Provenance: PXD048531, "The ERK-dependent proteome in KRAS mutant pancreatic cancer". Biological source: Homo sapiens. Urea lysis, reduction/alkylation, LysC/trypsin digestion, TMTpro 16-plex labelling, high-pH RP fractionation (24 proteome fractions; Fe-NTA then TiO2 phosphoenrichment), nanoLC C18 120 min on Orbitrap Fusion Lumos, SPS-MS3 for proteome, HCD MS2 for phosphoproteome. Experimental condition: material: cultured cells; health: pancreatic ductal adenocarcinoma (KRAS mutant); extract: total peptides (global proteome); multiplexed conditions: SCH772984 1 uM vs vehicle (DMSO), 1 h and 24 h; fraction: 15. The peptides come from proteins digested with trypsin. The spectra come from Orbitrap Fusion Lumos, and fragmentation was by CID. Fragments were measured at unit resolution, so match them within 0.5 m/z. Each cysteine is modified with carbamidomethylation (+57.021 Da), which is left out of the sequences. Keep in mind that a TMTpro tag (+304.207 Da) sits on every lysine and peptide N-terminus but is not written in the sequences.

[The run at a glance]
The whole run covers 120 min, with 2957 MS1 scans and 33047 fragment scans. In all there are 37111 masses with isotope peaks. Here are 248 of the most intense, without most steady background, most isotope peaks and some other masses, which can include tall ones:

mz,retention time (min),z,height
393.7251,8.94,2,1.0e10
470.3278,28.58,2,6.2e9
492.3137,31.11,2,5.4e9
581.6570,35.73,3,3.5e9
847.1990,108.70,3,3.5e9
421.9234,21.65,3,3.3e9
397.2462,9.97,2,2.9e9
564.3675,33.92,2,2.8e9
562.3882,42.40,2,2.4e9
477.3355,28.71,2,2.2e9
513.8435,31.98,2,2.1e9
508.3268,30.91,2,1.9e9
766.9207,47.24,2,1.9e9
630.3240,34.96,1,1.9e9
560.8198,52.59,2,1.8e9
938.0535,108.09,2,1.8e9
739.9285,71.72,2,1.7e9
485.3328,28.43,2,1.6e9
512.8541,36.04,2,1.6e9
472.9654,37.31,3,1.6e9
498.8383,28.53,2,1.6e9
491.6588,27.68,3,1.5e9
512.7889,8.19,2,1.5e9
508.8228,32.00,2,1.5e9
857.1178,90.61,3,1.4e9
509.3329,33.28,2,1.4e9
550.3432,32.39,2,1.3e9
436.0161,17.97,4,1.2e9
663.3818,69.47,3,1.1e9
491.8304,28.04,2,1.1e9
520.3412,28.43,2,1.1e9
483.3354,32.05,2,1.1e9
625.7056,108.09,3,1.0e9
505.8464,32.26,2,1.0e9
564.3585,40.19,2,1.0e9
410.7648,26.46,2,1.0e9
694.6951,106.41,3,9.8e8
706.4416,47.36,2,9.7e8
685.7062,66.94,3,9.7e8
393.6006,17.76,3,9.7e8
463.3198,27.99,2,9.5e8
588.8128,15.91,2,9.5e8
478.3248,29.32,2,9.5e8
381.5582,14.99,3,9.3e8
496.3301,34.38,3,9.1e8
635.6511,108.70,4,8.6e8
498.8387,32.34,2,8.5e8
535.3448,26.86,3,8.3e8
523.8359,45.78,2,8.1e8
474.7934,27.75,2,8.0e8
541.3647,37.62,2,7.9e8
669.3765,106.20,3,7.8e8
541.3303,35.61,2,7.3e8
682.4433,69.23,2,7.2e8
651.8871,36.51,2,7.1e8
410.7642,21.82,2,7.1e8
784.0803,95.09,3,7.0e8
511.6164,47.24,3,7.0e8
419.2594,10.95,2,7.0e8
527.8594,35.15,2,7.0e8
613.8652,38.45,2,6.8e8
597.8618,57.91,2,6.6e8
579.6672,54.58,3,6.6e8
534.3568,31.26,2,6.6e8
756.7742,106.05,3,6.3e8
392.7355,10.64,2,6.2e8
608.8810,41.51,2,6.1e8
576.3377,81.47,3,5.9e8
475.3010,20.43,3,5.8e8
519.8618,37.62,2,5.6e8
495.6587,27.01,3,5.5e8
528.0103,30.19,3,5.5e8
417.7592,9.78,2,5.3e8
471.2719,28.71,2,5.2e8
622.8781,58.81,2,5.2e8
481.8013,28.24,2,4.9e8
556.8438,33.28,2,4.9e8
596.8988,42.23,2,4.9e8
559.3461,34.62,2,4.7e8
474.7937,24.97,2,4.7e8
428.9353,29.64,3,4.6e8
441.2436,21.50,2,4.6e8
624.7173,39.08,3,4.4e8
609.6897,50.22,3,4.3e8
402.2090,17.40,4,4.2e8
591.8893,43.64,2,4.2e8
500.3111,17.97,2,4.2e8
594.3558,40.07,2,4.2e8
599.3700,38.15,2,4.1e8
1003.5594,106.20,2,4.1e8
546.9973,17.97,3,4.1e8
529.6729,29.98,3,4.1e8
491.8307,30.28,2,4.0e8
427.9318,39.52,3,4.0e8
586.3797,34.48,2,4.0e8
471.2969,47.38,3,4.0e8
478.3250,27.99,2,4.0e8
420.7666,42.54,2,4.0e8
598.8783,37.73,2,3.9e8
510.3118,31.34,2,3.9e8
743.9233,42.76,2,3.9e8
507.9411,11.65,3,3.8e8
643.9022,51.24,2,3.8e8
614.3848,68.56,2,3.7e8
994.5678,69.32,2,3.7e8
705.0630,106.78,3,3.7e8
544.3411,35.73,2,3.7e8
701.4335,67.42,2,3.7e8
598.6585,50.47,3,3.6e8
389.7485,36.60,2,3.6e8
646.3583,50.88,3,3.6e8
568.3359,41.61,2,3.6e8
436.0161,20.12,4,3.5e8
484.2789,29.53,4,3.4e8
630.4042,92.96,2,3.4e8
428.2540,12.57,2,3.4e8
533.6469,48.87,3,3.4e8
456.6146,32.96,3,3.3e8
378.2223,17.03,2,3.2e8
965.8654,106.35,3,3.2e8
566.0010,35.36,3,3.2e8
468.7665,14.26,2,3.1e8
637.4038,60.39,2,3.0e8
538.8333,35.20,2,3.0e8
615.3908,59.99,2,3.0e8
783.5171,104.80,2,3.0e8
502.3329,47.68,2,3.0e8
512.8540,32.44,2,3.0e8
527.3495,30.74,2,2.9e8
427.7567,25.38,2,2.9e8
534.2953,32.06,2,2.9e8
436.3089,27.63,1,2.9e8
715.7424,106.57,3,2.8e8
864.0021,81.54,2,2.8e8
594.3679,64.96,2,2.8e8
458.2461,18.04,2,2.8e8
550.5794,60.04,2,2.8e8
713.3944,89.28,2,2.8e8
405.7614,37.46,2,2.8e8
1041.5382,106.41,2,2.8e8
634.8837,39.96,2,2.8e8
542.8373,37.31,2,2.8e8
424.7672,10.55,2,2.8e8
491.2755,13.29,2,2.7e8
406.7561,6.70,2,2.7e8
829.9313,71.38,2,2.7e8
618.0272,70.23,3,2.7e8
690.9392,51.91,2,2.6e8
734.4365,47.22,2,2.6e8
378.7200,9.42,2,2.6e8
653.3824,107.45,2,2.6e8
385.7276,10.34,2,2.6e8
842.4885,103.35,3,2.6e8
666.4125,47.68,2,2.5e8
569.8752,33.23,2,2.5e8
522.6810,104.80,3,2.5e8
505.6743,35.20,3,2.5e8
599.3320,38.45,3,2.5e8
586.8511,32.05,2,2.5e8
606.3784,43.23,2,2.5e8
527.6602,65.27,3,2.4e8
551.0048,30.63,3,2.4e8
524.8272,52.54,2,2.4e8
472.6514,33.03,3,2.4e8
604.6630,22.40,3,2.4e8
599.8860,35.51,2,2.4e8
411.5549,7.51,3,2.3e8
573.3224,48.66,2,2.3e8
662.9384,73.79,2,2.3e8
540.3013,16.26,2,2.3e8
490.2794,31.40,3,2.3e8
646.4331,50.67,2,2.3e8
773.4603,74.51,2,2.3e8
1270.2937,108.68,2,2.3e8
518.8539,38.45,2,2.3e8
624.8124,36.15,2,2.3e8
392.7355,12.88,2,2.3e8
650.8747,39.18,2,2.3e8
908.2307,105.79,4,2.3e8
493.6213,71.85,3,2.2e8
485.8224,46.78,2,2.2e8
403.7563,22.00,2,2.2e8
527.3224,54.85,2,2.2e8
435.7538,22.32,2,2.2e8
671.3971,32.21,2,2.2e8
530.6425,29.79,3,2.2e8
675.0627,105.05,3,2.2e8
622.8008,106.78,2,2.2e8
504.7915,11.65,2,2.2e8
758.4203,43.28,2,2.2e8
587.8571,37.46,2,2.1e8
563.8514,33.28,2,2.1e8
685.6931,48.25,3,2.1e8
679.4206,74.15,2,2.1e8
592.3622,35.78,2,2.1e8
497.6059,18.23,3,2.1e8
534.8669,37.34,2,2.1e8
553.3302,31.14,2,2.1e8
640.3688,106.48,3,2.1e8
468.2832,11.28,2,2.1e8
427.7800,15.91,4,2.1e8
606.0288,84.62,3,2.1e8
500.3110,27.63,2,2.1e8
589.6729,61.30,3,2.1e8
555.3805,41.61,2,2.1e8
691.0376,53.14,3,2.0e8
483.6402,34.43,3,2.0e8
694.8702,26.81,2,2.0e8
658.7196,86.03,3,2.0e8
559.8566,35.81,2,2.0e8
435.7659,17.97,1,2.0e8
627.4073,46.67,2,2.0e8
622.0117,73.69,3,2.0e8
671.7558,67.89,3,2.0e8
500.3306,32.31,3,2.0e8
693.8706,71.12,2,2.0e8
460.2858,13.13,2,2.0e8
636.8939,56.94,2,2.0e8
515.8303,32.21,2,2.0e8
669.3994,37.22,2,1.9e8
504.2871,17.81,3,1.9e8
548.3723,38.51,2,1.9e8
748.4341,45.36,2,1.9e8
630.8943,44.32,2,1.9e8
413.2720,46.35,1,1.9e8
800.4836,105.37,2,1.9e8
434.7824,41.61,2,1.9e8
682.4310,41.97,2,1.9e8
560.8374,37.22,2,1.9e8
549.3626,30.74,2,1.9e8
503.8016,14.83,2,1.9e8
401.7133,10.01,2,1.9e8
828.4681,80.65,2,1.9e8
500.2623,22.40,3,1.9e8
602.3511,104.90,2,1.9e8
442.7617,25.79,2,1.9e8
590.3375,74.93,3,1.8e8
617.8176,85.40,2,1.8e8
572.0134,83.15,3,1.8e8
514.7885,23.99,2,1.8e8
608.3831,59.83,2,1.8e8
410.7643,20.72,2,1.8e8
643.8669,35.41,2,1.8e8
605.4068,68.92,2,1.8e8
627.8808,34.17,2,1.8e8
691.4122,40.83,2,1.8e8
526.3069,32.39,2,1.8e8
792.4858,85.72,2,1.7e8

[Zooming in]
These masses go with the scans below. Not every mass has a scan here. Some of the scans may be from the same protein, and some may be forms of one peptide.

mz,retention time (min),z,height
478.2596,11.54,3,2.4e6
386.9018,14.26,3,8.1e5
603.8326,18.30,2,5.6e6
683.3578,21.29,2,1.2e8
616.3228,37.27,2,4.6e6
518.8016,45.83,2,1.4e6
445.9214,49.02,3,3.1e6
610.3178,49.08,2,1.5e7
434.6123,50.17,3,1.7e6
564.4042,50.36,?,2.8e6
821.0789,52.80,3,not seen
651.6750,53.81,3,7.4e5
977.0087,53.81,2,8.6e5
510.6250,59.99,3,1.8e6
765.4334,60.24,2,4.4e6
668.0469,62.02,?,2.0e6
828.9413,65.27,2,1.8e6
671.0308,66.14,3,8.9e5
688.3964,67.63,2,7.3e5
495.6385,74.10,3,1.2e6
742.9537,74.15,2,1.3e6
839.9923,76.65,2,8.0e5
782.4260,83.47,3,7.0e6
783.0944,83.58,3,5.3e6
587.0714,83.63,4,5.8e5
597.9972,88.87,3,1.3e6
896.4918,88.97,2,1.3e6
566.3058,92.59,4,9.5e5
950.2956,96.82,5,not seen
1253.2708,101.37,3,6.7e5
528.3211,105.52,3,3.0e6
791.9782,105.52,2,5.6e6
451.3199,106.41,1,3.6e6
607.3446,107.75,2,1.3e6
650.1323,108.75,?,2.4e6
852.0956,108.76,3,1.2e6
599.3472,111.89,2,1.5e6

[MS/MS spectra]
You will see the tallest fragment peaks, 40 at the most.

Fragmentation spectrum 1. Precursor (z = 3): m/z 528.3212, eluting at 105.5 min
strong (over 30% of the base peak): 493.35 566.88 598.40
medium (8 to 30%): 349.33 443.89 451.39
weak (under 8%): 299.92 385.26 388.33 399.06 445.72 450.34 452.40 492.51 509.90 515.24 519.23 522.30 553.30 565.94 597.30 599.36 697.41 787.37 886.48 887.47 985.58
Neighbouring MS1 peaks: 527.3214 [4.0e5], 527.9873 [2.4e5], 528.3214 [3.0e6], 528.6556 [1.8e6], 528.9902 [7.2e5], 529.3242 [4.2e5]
Rank 1: SFTFVVFK, very high
Peak annotations: y2++ = 299.92; y3++ = 349.33; b5++ = 443.89; y1 = 451.39; y1 iso1 = 452.40; b6++ = 493.35; b7++ = 566.88; y2 = 598.40; y2 iso1 = 599.36; y3 = 697.41; b5 = 886.48; b5 iso1 = 887.47; b6 = 985.58

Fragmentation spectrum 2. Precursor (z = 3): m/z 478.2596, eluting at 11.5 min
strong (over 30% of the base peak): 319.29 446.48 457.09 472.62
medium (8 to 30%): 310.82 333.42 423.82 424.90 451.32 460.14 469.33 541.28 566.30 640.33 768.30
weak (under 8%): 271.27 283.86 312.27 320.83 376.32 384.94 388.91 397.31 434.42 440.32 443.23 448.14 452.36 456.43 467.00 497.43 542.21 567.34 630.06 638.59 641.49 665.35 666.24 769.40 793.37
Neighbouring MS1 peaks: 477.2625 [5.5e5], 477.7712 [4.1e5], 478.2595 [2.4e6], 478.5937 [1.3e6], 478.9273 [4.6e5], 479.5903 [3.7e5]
Rank 1: M[+15.9949]NVQVTQHR, very high
Peak annotations: y4++ = 271.27; y2 = 312.27; y5++ = 320.83; b3++ = 333.42; y6++ = 384.94; b4++ = 397.31; y7++ = 434.42; y3 = 440.32; b5++ = 446.48; precursor-H2O+++ = 472.62; b6++ = 497.43; y4 = 541.28; y4 iso1 = 542.21; b2 = 566.30; b2 iso1 = 567.34; b8++ = 630.06; y5 = 640.33; y5 iso1 = 641.49; b3 = 665.35; b3 iso1 = 666.24; y6 = 768.30; y6 iso1 = 769.40; b4 = 793.37

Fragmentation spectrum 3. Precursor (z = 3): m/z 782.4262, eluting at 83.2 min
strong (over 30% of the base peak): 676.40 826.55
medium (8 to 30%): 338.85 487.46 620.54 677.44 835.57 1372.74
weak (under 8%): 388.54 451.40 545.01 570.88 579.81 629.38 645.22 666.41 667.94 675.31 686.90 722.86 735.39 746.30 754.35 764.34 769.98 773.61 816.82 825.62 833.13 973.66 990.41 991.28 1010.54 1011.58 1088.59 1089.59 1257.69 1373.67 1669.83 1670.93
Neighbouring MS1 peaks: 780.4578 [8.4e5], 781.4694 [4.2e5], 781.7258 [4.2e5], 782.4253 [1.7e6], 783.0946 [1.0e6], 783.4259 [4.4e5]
Rank 1: NPEPWETVDPTVPQK, very high
Peak annotations: y3++ = 338.85; y1 = 451.40; y6++ = 487.46; y7++ = 545.01; b7-H2O++ = 570.88; b7++ = 579.81; b8-H2O++ = 620.54; b8++ = 629.38; y3 = 676.40; y3 iso1 = 677.44; b9++ = 686.90; b10++ = 735.39; b12-H2O++ = 826.55; b12++ = 835.57; y6 = 973.66; y7 = 1088.59; y7 iso1 = 1089.59; b8 = 1257.69; b9 = 1372.74; b9 iso1 = 1373.67; b12 = 1669.83; b12 iso1 = 1670.93

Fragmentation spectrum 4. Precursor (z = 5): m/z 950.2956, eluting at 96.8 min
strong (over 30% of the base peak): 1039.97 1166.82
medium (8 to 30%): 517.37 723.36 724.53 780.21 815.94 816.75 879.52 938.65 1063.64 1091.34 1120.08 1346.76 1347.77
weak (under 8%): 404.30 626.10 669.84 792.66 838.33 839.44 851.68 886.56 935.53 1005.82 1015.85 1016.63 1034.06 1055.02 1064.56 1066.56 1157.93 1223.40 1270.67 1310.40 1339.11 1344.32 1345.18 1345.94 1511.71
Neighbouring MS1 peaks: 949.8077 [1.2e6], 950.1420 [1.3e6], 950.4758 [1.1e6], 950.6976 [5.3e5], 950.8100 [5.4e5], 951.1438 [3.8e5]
Rank 1: no confident match

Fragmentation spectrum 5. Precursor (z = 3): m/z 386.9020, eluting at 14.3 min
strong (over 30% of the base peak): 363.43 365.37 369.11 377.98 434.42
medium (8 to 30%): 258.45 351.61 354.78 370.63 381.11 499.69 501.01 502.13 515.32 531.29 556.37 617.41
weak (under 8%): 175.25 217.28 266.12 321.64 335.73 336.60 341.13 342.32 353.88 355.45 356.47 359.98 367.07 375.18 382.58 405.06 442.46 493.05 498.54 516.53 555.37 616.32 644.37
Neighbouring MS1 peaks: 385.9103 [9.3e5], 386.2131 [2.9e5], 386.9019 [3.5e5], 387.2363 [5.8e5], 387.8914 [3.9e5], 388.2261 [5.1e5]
Rank 1: EPLPSRR, low
Peak annotations: y1 = 175.25; y4++ = 258.45; y6++ = 363.43; precursor-H2O+++ = 381.11; b1 = 434.42; y4 = 515.32; b2 = 531.29; a3 = 616.32; b3 = 644.37

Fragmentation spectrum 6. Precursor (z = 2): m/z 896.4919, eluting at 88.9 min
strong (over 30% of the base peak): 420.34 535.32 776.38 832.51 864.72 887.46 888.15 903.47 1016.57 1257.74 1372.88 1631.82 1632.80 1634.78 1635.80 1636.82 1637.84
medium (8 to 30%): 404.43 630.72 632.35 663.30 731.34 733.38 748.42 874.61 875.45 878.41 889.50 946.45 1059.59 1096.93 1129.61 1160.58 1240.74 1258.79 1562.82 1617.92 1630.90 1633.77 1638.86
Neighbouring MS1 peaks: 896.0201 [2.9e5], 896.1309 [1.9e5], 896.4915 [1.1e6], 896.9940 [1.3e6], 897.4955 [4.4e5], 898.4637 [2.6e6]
Rank 1: DDQILGLTSQLER, very high
Peak annotations: b1 = 420.34; b2 = 535.32; y5 = 632.35; b3 = 663.30; y6 = 733.38; a4 = 748.42; b4 = 776.38; precursor-H2O++ = 887.46; b5 = 889.50; y8 = 903.47; b6 = 946.45; y9 = 1016.57; b7 = 1059.59; y10 = 1129.61; b8 = 1160.58; y11-NH3 = 1240.74; y11 = 1257.74; y11 iso1 = 1258.79; y12 = 1372.88; b12 = 1617.92

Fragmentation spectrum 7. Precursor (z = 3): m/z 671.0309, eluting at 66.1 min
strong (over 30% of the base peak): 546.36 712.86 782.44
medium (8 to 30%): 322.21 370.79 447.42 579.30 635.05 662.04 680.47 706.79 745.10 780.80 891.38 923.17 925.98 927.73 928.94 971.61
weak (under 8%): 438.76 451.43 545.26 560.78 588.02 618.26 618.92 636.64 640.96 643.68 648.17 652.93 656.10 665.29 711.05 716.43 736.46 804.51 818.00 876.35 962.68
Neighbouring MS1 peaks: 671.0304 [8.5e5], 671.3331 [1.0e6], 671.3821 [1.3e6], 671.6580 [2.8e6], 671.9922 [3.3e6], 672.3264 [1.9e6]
Rank 1: VVECVMLCHGAK, high
Peak annotations: y5++ = 438.76; y1 = 451.43; y7++ = 560.78; y3 = 579.30; y4 = 716.43; b10-H2O++ = 736.46; b11++ = 780.80; y11++ = 804.51; y5 = 876.35; b5 = 891.38

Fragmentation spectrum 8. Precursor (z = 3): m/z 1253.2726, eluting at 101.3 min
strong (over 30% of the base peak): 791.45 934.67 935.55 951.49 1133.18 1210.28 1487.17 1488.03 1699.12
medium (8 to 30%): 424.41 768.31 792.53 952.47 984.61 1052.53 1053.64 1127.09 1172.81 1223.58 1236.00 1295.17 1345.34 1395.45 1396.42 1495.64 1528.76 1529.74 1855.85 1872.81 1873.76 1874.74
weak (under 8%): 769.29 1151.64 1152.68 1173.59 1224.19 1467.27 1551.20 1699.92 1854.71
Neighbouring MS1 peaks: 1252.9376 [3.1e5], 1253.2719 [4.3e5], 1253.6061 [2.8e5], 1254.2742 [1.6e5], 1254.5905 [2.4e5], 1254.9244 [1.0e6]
Rank 1: none found

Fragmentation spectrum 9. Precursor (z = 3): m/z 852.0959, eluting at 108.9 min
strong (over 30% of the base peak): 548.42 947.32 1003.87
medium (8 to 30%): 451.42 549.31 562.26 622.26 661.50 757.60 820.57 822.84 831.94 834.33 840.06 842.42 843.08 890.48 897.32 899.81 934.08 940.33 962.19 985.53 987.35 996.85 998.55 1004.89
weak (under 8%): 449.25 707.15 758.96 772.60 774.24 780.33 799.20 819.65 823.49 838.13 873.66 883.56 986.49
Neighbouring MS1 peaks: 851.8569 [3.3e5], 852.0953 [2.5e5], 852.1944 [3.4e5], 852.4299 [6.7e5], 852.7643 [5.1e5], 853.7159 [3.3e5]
Rank 1: no peptide assigned

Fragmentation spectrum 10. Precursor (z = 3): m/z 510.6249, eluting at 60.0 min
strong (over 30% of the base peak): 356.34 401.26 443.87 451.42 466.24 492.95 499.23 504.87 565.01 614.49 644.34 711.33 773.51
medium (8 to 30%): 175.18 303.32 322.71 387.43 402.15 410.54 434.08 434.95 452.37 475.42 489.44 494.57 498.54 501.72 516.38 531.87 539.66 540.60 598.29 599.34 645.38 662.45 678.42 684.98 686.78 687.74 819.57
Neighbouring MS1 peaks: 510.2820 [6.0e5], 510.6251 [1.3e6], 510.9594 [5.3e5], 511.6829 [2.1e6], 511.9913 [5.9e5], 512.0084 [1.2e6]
Rank 1: PIEELQNVQR, very high
Peak annotations: y1 = 175.18; y2 = 303.32; y5++ or b3++ = 322.71; y7++ or b5++ = 443.87; precursor-H2O+++ = 504.87; y4 = 516.38; y9++ or b7++ = 565.01; b8++ = 614.49; y5 or b3 = 644.34; b9++ = 678.42; b4 = 773.51

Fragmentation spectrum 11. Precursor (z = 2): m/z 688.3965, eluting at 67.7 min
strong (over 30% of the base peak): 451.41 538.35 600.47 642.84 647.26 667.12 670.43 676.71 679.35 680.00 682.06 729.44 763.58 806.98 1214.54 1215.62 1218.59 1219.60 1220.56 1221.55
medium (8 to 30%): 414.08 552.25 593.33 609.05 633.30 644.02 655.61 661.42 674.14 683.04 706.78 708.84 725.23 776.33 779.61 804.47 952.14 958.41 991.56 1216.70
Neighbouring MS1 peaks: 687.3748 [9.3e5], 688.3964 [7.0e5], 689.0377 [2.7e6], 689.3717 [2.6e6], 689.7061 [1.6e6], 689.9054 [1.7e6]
Rank 1: LNDELQALR, high
Peak annotations: y5 = 600.47; b3 = 647.26; precursor-H2O++ = 679.35; y6 = 729.44; b4 = 776.33; y8 = 958.41

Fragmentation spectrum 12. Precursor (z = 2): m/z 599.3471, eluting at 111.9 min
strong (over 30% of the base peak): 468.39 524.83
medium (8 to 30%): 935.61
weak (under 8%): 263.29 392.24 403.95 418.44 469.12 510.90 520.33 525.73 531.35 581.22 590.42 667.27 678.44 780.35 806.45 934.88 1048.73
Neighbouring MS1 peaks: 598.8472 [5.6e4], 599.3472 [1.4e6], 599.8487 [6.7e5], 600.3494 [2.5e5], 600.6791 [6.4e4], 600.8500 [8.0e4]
Rank 1: LLFQELM, very high
Peak annotations: y2 = 263.29; y3 = 392.24; b1 = 418.44; precursor-H2O++ = 590.42; b3 = 678.44; b4 = 806.45; b5 = 935.61; b6 = 1048.73

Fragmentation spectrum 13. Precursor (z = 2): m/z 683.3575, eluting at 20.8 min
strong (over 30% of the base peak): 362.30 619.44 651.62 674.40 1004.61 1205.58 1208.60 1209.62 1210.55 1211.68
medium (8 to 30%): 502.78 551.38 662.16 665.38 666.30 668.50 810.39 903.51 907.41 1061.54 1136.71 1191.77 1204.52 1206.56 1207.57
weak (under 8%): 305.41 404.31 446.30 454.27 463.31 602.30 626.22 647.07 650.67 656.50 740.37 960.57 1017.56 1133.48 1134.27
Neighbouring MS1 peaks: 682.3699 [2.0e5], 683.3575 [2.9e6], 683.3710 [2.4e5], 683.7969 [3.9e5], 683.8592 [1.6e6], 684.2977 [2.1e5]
Rank 1: GPPPSYGGSSR, very high
Peak annotations: b1 = 362.30; y5-NH3 = 446.30; y9++ = 454.27; y5 = 463.31; y10++ = 502.78; y6 = 626.22; precursor-H2O++ = 674.40; b5 = 740.37; y8 = 810.39; b6 = 903.51; y9 = 907.41; b7 = 960.57; y10 = 1004.61; b8 = 1017.56; b10 = 1191.77

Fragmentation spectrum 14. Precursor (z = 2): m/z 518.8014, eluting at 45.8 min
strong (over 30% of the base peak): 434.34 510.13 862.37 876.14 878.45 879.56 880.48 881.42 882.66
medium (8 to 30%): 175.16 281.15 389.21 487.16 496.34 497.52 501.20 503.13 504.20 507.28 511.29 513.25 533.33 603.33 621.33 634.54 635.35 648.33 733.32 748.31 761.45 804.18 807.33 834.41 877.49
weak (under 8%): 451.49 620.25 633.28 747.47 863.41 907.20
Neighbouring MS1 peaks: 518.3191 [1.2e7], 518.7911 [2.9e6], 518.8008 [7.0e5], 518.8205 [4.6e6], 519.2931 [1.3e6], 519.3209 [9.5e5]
Rank 1: no confident match

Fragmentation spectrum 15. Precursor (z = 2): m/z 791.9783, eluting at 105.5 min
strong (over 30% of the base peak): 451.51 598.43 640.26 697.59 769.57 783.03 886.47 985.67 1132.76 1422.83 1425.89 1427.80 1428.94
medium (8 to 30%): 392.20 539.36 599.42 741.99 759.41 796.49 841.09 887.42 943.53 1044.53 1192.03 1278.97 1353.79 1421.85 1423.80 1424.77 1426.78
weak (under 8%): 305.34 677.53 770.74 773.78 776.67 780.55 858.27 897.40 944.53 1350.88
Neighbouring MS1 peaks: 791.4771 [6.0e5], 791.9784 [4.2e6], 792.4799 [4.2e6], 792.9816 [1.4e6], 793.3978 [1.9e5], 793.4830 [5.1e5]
Same neutral mass as scan 1, at another charge and at about the same time. The peaks in common include scan 1's b5, b6, y1, y2 and y3.
Rank 1: SFTFVVFK, very high
Peak annotations: b1 = 392.20; y1 = 451.51; b2 = 539.36; y2 = 598.43; y2 iso1 = 599.42; b3 = 640.26; y3 = 697.59; a4 = 759.41; b4-H2O = 769.57; b4-H2O iso1 = 770.74; precursor-H2O++ = 783.03; y4 = 796.49; b5 = 886.47; b5 iso1 = 887.42; y5 = 943.53; y5 iso1 = 944.53; b6 = 985.67; y6 = 1044.53; b7 = 1132.76; y7 = 1192.03

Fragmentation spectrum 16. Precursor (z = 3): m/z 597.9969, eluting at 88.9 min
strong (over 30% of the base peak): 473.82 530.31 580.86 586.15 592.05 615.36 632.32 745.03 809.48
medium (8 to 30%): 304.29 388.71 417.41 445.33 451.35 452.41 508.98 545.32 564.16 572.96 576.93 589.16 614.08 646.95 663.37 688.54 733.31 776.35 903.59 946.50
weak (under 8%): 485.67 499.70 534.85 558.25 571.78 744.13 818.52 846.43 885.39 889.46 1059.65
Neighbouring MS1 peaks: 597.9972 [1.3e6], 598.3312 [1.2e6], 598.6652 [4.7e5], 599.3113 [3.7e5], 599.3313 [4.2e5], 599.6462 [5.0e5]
Same neutral mass as scan 6, at another charge and at about the same time. Recurring here: scan 6's b3, b4, b5, b6, b7, y5, y6 and y8.
Rank 1: DDQILGLTSQLER, very high
Peak annotations: y2 = 304.29; b4++ = 388.71; y3 = 417.41; b5++ = 445.33; b6++ = 473.82; y9-H2O++ = 499.70; y9++ = 508.98; b7++ = 530.31; y4 = 545.32; b8-H2O++ = 571.78; b8++ = 580.86; precursor-H2O+++ = 592.05; b9-H2O++ or y5-NH3 = 615.36; y5 = 632.32; b3 = 663.37; b10++ = 688.54; y6 = 733.31; b11++ = 745.03; b4 = 776.35; b12++ = 809.48; y7 = 846.43; y8-H2O = 885.39; b5 = 889.46; y8 = 903.59; b6 = 946.50; b7 = 1059.65

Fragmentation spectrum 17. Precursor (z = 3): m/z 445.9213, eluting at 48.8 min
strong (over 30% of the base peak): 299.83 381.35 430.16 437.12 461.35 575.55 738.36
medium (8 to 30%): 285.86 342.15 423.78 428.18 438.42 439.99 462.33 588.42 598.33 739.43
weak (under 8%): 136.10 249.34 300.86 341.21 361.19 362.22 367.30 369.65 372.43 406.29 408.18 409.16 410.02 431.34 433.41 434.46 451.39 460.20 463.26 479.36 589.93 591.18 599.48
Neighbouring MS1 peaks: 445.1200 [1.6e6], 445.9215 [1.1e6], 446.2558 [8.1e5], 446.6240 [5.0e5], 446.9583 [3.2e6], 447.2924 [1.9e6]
Rank 1: GVHYITWR, very high
Peak annotations: imm(Y) = 136.10; b3++ = 299.83; y5++ = 369.65; b4++ = 381.35; a2 = 433.41; y6++ = 438.42; precursor-H2O+++ = 439.99; b2 = 461.35; y4 = 575.55; b3 = 598.33; b3 iso1 = 599.48; y5 = 738.36; y5 iso1 = 739.43

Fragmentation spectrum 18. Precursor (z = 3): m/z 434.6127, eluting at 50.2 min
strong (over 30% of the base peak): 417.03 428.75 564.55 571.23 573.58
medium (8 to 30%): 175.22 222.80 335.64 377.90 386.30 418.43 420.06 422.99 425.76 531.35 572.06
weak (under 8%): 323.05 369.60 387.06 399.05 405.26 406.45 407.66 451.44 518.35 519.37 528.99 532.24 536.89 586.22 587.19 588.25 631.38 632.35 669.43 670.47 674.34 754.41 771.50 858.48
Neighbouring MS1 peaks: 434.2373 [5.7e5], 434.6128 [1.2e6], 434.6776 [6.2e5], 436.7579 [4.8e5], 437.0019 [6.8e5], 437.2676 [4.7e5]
Rank 1: LIPTELRR, very high
Peak annotations: y1 = 175.22; y3++ = 222.80; y6++ = 386.30; b1 = 418.43; precursor-H2O+++ = 428.75; b2 = 531.35; b2 iso1 = 532.24; b7++ = 564.55; y4 = 573.58; y5 = 674.34; y6 = 771.50; b5 = 858.48

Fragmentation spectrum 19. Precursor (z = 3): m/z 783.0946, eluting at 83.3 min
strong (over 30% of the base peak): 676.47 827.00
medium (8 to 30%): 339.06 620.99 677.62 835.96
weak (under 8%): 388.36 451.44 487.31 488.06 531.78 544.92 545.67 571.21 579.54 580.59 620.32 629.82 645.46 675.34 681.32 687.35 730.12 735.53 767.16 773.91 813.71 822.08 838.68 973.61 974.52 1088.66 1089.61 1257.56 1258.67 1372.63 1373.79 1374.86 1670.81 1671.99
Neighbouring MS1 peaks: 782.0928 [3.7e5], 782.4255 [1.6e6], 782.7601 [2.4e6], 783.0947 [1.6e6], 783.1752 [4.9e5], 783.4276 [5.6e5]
Rank 1: N[+0.9840]PEPWETVDPTVPQK via the M+1 peak, low; or NPEPWETVDPTVPQK via the M+2 peak, very low
A deamidated peptide is hard to tell from a heavier isotope of the unmodified one.
Peak annotations (top candidate): y3++ = 339.06; y1 = 451.44; y6++ = 487.31; b7-H2O++ = 571.21; b8-H2O++ = 620.99; b8++ = 629.82; y3 = 676.47; b9++ = 687.35; b12-H2O++ = 827.00; b12++ = 835.96; y6 = 973.61; y7 = 1088.66; y7 iso1 = 1089.61; b8 = 1258.67; b9 = 1373.79; b9 iso1 = 1374.86; b12 = 1670.81; b12 iso1 = 1671.99

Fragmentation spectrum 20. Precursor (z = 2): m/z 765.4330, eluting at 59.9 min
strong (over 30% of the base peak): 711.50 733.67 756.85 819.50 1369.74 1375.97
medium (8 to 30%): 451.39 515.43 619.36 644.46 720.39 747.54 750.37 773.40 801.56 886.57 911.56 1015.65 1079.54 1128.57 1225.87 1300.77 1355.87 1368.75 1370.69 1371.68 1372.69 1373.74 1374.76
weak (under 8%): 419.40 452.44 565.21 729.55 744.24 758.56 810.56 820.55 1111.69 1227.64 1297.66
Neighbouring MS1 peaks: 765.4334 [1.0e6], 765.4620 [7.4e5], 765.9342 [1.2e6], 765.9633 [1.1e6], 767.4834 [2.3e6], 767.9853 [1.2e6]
Rank 1: PIEELQNVQR, very high
Peak annotations: b2 = 515.43; y5 or b3 = 644.46; precursor-H2O++ = 756.85; b4 = 773.40; y7 or b5 = 886.57; y8 = 1015.65; y9 or b7 = 1128.57; b8 = 1227.64; b9 = 1355.87

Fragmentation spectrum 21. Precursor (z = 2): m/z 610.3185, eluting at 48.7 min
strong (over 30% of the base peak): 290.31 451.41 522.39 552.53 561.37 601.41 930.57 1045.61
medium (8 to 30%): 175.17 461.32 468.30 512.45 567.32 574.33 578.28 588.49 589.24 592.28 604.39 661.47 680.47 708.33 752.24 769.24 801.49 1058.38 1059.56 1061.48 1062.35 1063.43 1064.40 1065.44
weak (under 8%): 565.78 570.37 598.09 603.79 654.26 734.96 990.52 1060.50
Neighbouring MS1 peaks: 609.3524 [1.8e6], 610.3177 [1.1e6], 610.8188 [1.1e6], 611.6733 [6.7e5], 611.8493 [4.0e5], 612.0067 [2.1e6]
Rank 1: YVSFEDR, high
Peak annotations: y1 = 175.17; y2 = 290.31; b1 = 468.30; b2 = 567.32; precursor-H2O++ = 601.41; b3 = 654.26; y6 = 752.24; b4 = 801.49; b5 = 930.57; b6 = 1045.61

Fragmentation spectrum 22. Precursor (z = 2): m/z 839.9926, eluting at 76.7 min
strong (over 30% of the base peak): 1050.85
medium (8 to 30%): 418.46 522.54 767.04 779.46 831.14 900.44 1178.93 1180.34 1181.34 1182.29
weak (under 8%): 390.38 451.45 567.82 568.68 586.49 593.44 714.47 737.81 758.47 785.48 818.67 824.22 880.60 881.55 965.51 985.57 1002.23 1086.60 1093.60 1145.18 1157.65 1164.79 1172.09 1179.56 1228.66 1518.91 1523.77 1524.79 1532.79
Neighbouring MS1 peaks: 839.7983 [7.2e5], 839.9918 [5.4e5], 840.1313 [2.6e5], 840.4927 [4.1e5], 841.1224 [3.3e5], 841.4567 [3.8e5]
Rank 1: PLAQADWAAK, very high
Peak annotations: y1 = 451.45; y2 = 522.54; b3 = 586.49; y3 = 593.44; b4 = 714.47; y4 = 779.46; b5 = 785.48; precursor-H2O++ = 831.14; b6 = 900.44; y6 = 965.51; b7 = 1086.60; y7 = 1093.60; b8 = 1157.65; y8 = 1164.79; b9 = 1228.66

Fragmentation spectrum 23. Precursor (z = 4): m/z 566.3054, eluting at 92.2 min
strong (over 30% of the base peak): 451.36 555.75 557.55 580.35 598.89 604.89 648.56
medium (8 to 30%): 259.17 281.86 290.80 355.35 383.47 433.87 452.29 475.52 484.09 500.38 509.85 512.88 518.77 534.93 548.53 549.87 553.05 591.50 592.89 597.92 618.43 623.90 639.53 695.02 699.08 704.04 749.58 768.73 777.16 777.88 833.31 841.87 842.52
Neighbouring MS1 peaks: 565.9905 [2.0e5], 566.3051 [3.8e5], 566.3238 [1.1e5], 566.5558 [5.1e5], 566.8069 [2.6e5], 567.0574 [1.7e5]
Rank 1: IAEFTTNLTEEEEK, very high
Peak annotations: y2++ = 290.80; y3++ = 355.35; y1 = 451.36; y1 iso1 = 452.29; y6++ = 534.93; y2 = 580.35; y7++ = 591.50; b8++ = 597.92; b3 = 618.43; b9-H2O++ or y8-H2O++ = 639.53; y8++ or b9++ = 648.56; y9++ = 699.08; b10-H2O++ = 704.04; y10++ = 749.58; b12++ = 841.87

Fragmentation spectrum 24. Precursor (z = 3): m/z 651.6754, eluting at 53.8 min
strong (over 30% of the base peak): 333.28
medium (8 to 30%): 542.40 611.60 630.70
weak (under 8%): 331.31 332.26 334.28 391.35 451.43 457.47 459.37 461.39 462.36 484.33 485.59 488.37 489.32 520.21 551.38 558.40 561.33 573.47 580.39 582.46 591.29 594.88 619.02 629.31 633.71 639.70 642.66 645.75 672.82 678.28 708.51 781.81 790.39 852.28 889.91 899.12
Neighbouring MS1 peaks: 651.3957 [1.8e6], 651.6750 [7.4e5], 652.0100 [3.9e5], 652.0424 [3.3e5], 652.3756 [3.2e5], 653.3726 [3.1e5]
Rank 1: SSTPLPTISSSAEN[+0.9840]TR, high
Peak annotations: y4 = 520.21; b8-H2O++ = 542.40; b3 = 580.39; y11++ = 582.46; y5 = 591.29; y12-NH3++ = 630.70; y6 = 678.28; b5 = 790.39; y8 = 852.28

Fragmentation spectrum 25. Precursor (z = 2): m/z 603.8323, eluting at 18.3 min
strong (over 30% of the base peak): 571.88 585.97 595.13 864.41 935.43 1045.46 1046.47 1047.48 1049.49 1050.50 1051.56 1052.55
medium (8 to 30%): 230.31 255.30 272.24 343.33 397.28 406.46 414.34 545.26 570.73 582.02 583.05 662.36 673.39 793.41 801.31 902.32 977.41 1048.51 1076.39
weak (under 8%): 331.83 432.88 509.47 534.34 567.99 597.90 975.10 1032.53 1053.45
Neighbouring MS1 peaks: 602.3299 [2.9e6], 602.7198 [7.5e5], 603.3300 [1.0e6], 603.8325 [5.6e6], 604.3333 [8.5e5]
Rank 1: TQQMAAPR, very high
Peak annotations: y2 = 272.24; y3 = 343.33; y4-NH3 = 397.28; y4 = 414.34; b2 = 534.34; y5 = 545.26; precursor-H2O++ = 595.13; b3 = 662.36; y6 = 673.39; b4 = 793.41; y7 = 801.31; b5 = 864.41; b6 = 935.43; b7 = 1032.53

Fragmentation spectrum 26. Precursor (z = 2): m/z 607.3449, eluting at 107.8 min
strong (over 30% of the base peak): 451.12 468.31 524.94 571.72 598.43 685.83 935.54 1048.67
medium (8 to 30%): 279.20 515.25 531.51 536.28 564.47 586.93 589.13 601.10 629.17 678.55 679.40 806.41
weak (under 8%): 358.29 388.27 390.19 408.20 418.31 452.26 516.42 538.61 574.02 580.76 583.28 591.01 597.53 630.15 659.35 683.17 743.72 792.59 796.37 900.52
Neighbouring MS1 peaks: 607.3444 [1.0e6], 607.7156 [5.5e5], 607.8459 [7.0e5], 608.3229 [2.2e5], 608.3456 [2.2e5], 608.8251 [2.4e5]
Relative to scan 12, the neutral mass is about 16.00 Da heavier. The peaks in common include scan 12's b1, b3, b4, b5 and b6. Moved by the same mass: that scan's y2 to 279.20, y3 to 408.20.
Rank 1: LLFQELM[+15.9949], very high
Peak annotations: y2 = 279.20; y3 = 408.20; b1 = 418.31; b2 = 531.51; y4 = 536.28; precursor-H2O++ = 598.43; b3 = 678.55; y6 = 796.37; b4 = 806.41; b5 = 935.54; b6 = 1048.67

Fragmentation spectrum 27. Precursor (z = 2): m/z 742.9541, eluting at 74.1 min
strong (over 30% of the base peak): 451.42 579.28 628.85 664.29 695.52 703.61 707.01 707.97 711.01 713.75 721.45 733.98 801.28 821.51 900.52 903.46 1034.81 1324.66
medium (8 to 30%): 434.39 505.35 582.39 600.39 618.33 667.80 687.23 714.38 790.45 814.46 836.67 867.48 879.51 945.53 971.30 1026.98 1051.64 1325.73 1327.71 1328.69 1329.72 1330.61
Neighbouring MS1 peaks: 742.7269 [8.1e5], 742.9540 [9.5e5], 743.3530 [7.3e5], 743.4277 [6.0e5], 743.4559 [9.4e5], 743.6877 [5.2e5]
Rank 1: EAITAIMK, very high
Peak annotations: y1 = 451.42; b2 = 505.35; y2 = 582.39; b3-H2O = 600.39; b3 = 618.33; y3 = 695.52; precursor-H2O++ = 733.98; b5 = 790.45; y5 = 867.48; b6 = 903.46; b7 = 1034.81; y7 = 1051.64

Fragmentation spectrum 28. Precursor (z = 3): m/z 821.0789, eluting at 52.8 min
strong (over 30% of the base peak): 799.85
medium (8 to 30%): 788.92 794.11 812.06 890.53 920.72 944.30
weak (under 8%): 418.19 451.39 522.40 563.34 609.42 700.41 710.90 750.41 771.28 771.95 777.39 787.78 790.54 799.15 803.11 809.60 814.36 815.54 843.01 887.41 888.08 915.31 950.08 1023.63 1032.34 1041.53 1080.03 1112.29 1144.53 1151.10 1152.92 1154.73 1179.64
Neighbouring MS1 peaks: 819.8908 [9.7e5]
Rank 1: SQQEICEQLNINHM[+15.9949]IQR, high
Peak annotations: y4 = 563.34; y5 = 700.41; b9++ = 710.90; b4 = 777.39; y6 = 814.36; y13++ = 843.01; b5 = 890.53; b13++ = 950.08; b14++ = 1023.63; y8 = 1041.53; b15++ = 1080.03; y9 = 1154.73; b7 = 1179.64

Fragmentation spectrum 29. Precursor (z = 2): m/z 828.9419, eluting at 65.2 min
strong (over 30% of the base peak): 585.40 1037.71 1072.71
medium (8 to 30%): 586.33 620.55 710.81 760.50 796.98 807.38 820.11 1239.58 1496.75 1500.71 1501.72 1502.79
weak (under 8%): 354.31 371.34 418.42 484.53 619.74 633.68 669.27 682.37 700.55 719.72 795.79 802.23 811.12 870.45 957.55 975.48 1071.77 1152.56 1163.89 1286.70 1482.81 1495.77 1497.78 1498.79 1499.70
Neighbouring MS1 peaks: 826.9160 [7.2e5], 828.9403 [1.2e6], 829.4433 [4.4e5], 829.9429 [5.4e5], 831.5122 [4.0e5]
Rank 1: LSDSYSN[+0.9840]TLPVR, very high
Peak annotations: y3-NH3 = 354.31; y3 = 371.34; b1 = 418.42; y4 = 484.53; y5 = 585.40; y5 iso1 = 586.33; b3 = 620.55; y6-H2O = 682.37; y6 = 700.55; precursor-H2O++ = 820.11; b5 = 870.45; b6 = 957.55; y9 = 1037.71; b7 = 1072.71; y10 = 1152.56; y11 = 1239.58; b9 = 1286.70; b11 = 1482.81

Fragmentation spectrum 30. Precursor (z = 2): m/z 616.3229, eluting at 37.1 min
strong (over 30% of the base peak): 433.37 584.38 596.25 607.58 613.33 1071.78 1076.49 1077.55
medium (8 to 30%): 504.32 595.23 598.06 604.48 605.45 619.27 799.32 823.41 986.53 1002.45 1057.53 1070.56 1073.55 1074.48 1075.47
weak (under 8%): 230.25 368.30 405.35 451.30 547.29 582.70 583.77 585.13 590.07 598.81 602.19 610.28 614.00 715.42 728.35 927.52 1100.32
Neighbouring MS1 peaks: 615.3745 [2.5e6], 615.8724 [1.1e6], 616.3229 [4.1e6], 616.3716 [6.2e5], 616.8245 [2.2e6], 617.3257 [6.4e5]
Rank 1: QADFGYAR, very high
Peak annotations: a1 = 405.35; b1 = 433.37; b2 = 504.32; y5-NH3 = 596.25; b3-NH3 = 602.19; precursor-H2O++ = 607.58; y5 = 613.33; b3 = 619.27; y6 = 728.35; y7 = 799.32; b5 = 823.41; b6 = 986.53; b7 = 1057.53

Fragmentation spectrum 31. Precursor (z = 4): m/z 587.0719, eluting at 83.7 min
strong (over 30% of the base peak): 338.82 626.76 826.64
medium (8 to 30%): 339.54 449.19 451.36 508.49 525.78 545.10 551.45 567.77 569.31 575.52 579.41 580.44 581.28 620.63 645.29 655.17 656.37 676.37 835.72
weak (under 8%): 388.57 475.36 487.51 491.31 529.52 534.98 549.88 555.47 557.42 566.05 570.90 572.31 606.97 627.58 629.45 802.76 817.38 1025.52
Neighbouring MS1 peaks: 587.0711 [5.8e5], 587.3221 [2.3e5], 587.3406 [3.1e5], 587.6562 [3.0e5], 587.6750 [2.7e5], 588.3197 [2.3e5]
Same neutral mass as scan 3, at another charge. Shared peaks include scan 3's b8++, b12++, y1, y3, y3++, y6++ and y7++.
Rank 1: NPEPWETVDPTVPQK, very high
Peak annotations: y3++ = 338.82; y1 = 451.36; y6++ = 487.51; y7++ = 545.10; b7-H2O++ = 570.90; y2 = 579.41; y2 iso1 = 580.44; b8++ = 629.45; b3 = 645.29; y3 = 676.37; y11++ = 802.76; b12-H2O++ = 826.64; b12++ = 835.72

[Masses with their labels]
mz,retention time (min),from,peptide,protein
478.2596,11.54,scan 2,M[+15.9949]NVQVTQHR,ZNF638
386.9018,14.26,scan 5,EPLPSRR (only a guess),"RBMX (or a close relative), if the peptide is right"
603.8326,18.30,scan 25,TQQMAAPR,CDC40
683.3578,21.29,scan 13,GPPPSYGGSSR,RBMX (or a close relative)
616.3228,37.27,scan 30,QADFGYAR,EOGT
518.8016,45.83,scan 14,no label,-
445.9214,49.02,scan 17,GVHYITWR,EOGT
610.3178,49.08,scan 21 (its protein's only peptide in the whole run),YVSFEDR,FHL3 (rests on one peptide)
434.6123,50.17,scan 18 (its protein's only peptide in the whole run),LIPTELRR,IMP4 (rests on one peptide)
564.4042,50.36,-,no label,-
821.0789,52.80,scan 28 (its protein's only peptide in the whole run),SQQEICEQLNINHM[+15.9949]IQR,UBE4A (rests on one peptide)
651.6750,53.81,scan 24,SSTPLPTISSSAEN[+0.9840]TR,TMPO
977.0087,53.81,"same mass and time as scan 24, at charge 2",SSTPLPTISSSAEN[+0.9840]TR,TMPO
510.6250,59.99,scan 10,PIEELQNVQR,NMES1
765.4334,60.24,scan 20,PIEELQNVQR,NMES1
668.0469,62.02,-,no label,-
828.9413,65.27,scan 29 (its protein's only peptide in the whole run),LSDSYSN[+0.9840]TLPVR,BAIAP2 (rests on one peptide)
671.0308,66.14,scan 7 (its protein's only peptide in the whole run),VVECVMLCHGAK,ACSL1 (rests on one peptide)
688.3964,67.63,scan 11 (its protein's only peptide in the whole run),LNDELQALR,WWC2 (rests on one peptide)
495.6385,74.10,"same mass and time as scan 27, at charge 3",EAITAIMK,ZNF638
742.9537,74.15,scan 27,EAITAIMK,ZNF638
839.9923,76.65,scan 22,PLAQADWAAK,MYH9
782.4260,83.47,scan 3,NPEPWETVDPTVPQK,NMES1
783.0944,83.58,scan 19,N[+0.9840]PEPWETVDPTVPQK via the M+1 peak (uncertain),NMES1
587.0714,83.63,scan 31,NPEPWETVDPTVPQK,NMES1
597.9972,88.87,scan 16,DDQILGLTSQLER,TBC1D2B
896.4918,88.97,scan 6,DDQILGLTSQLER,TBC1D2B
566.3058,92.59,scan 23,IAEFTTNLTEEEEK,MYH9
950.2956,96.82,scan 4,no label,-
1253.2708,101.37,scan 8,no label,-
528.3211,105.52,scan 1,SFTFVVFK,CPT1A
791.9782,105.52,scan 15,SFTFVVFK,CPT1A
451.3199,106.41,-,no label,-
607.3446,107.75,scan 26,LLFQELM[+15.9949],POLR2B
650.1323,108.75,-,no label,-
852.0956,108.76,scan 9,no label,-
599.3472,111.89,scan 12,LLFQELM,POLR2B

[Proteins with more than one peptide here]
- Scans 2 and 27: 2 peptides of Zinc finger protein 638 (ZNF638, Q14966). These scans cover residues 69-77 and 723-730 of its 1978 residues.
- Scans 3, 10, 19, 20 and 31: 2 peptides of Normal mucosa of esophagus-specific gene 1 protein (NMES1, Q9C002). These scans cover residues 47-61 and 71-80 of its 83 residues.
- Scans 17 and 30: 2 peptides of EGF domain-specific O-linked N-acetylglucosamine transferase (EOGT, Q5NDL2). These scans cover residues 118-125 and 462-469 of its 527 residues.
- Scans 22 and 23: 2 peptides of Myosin-9 (MYH9, P35579). These scans cover residues 20-29 and 1001-1014 of its 1960 residues.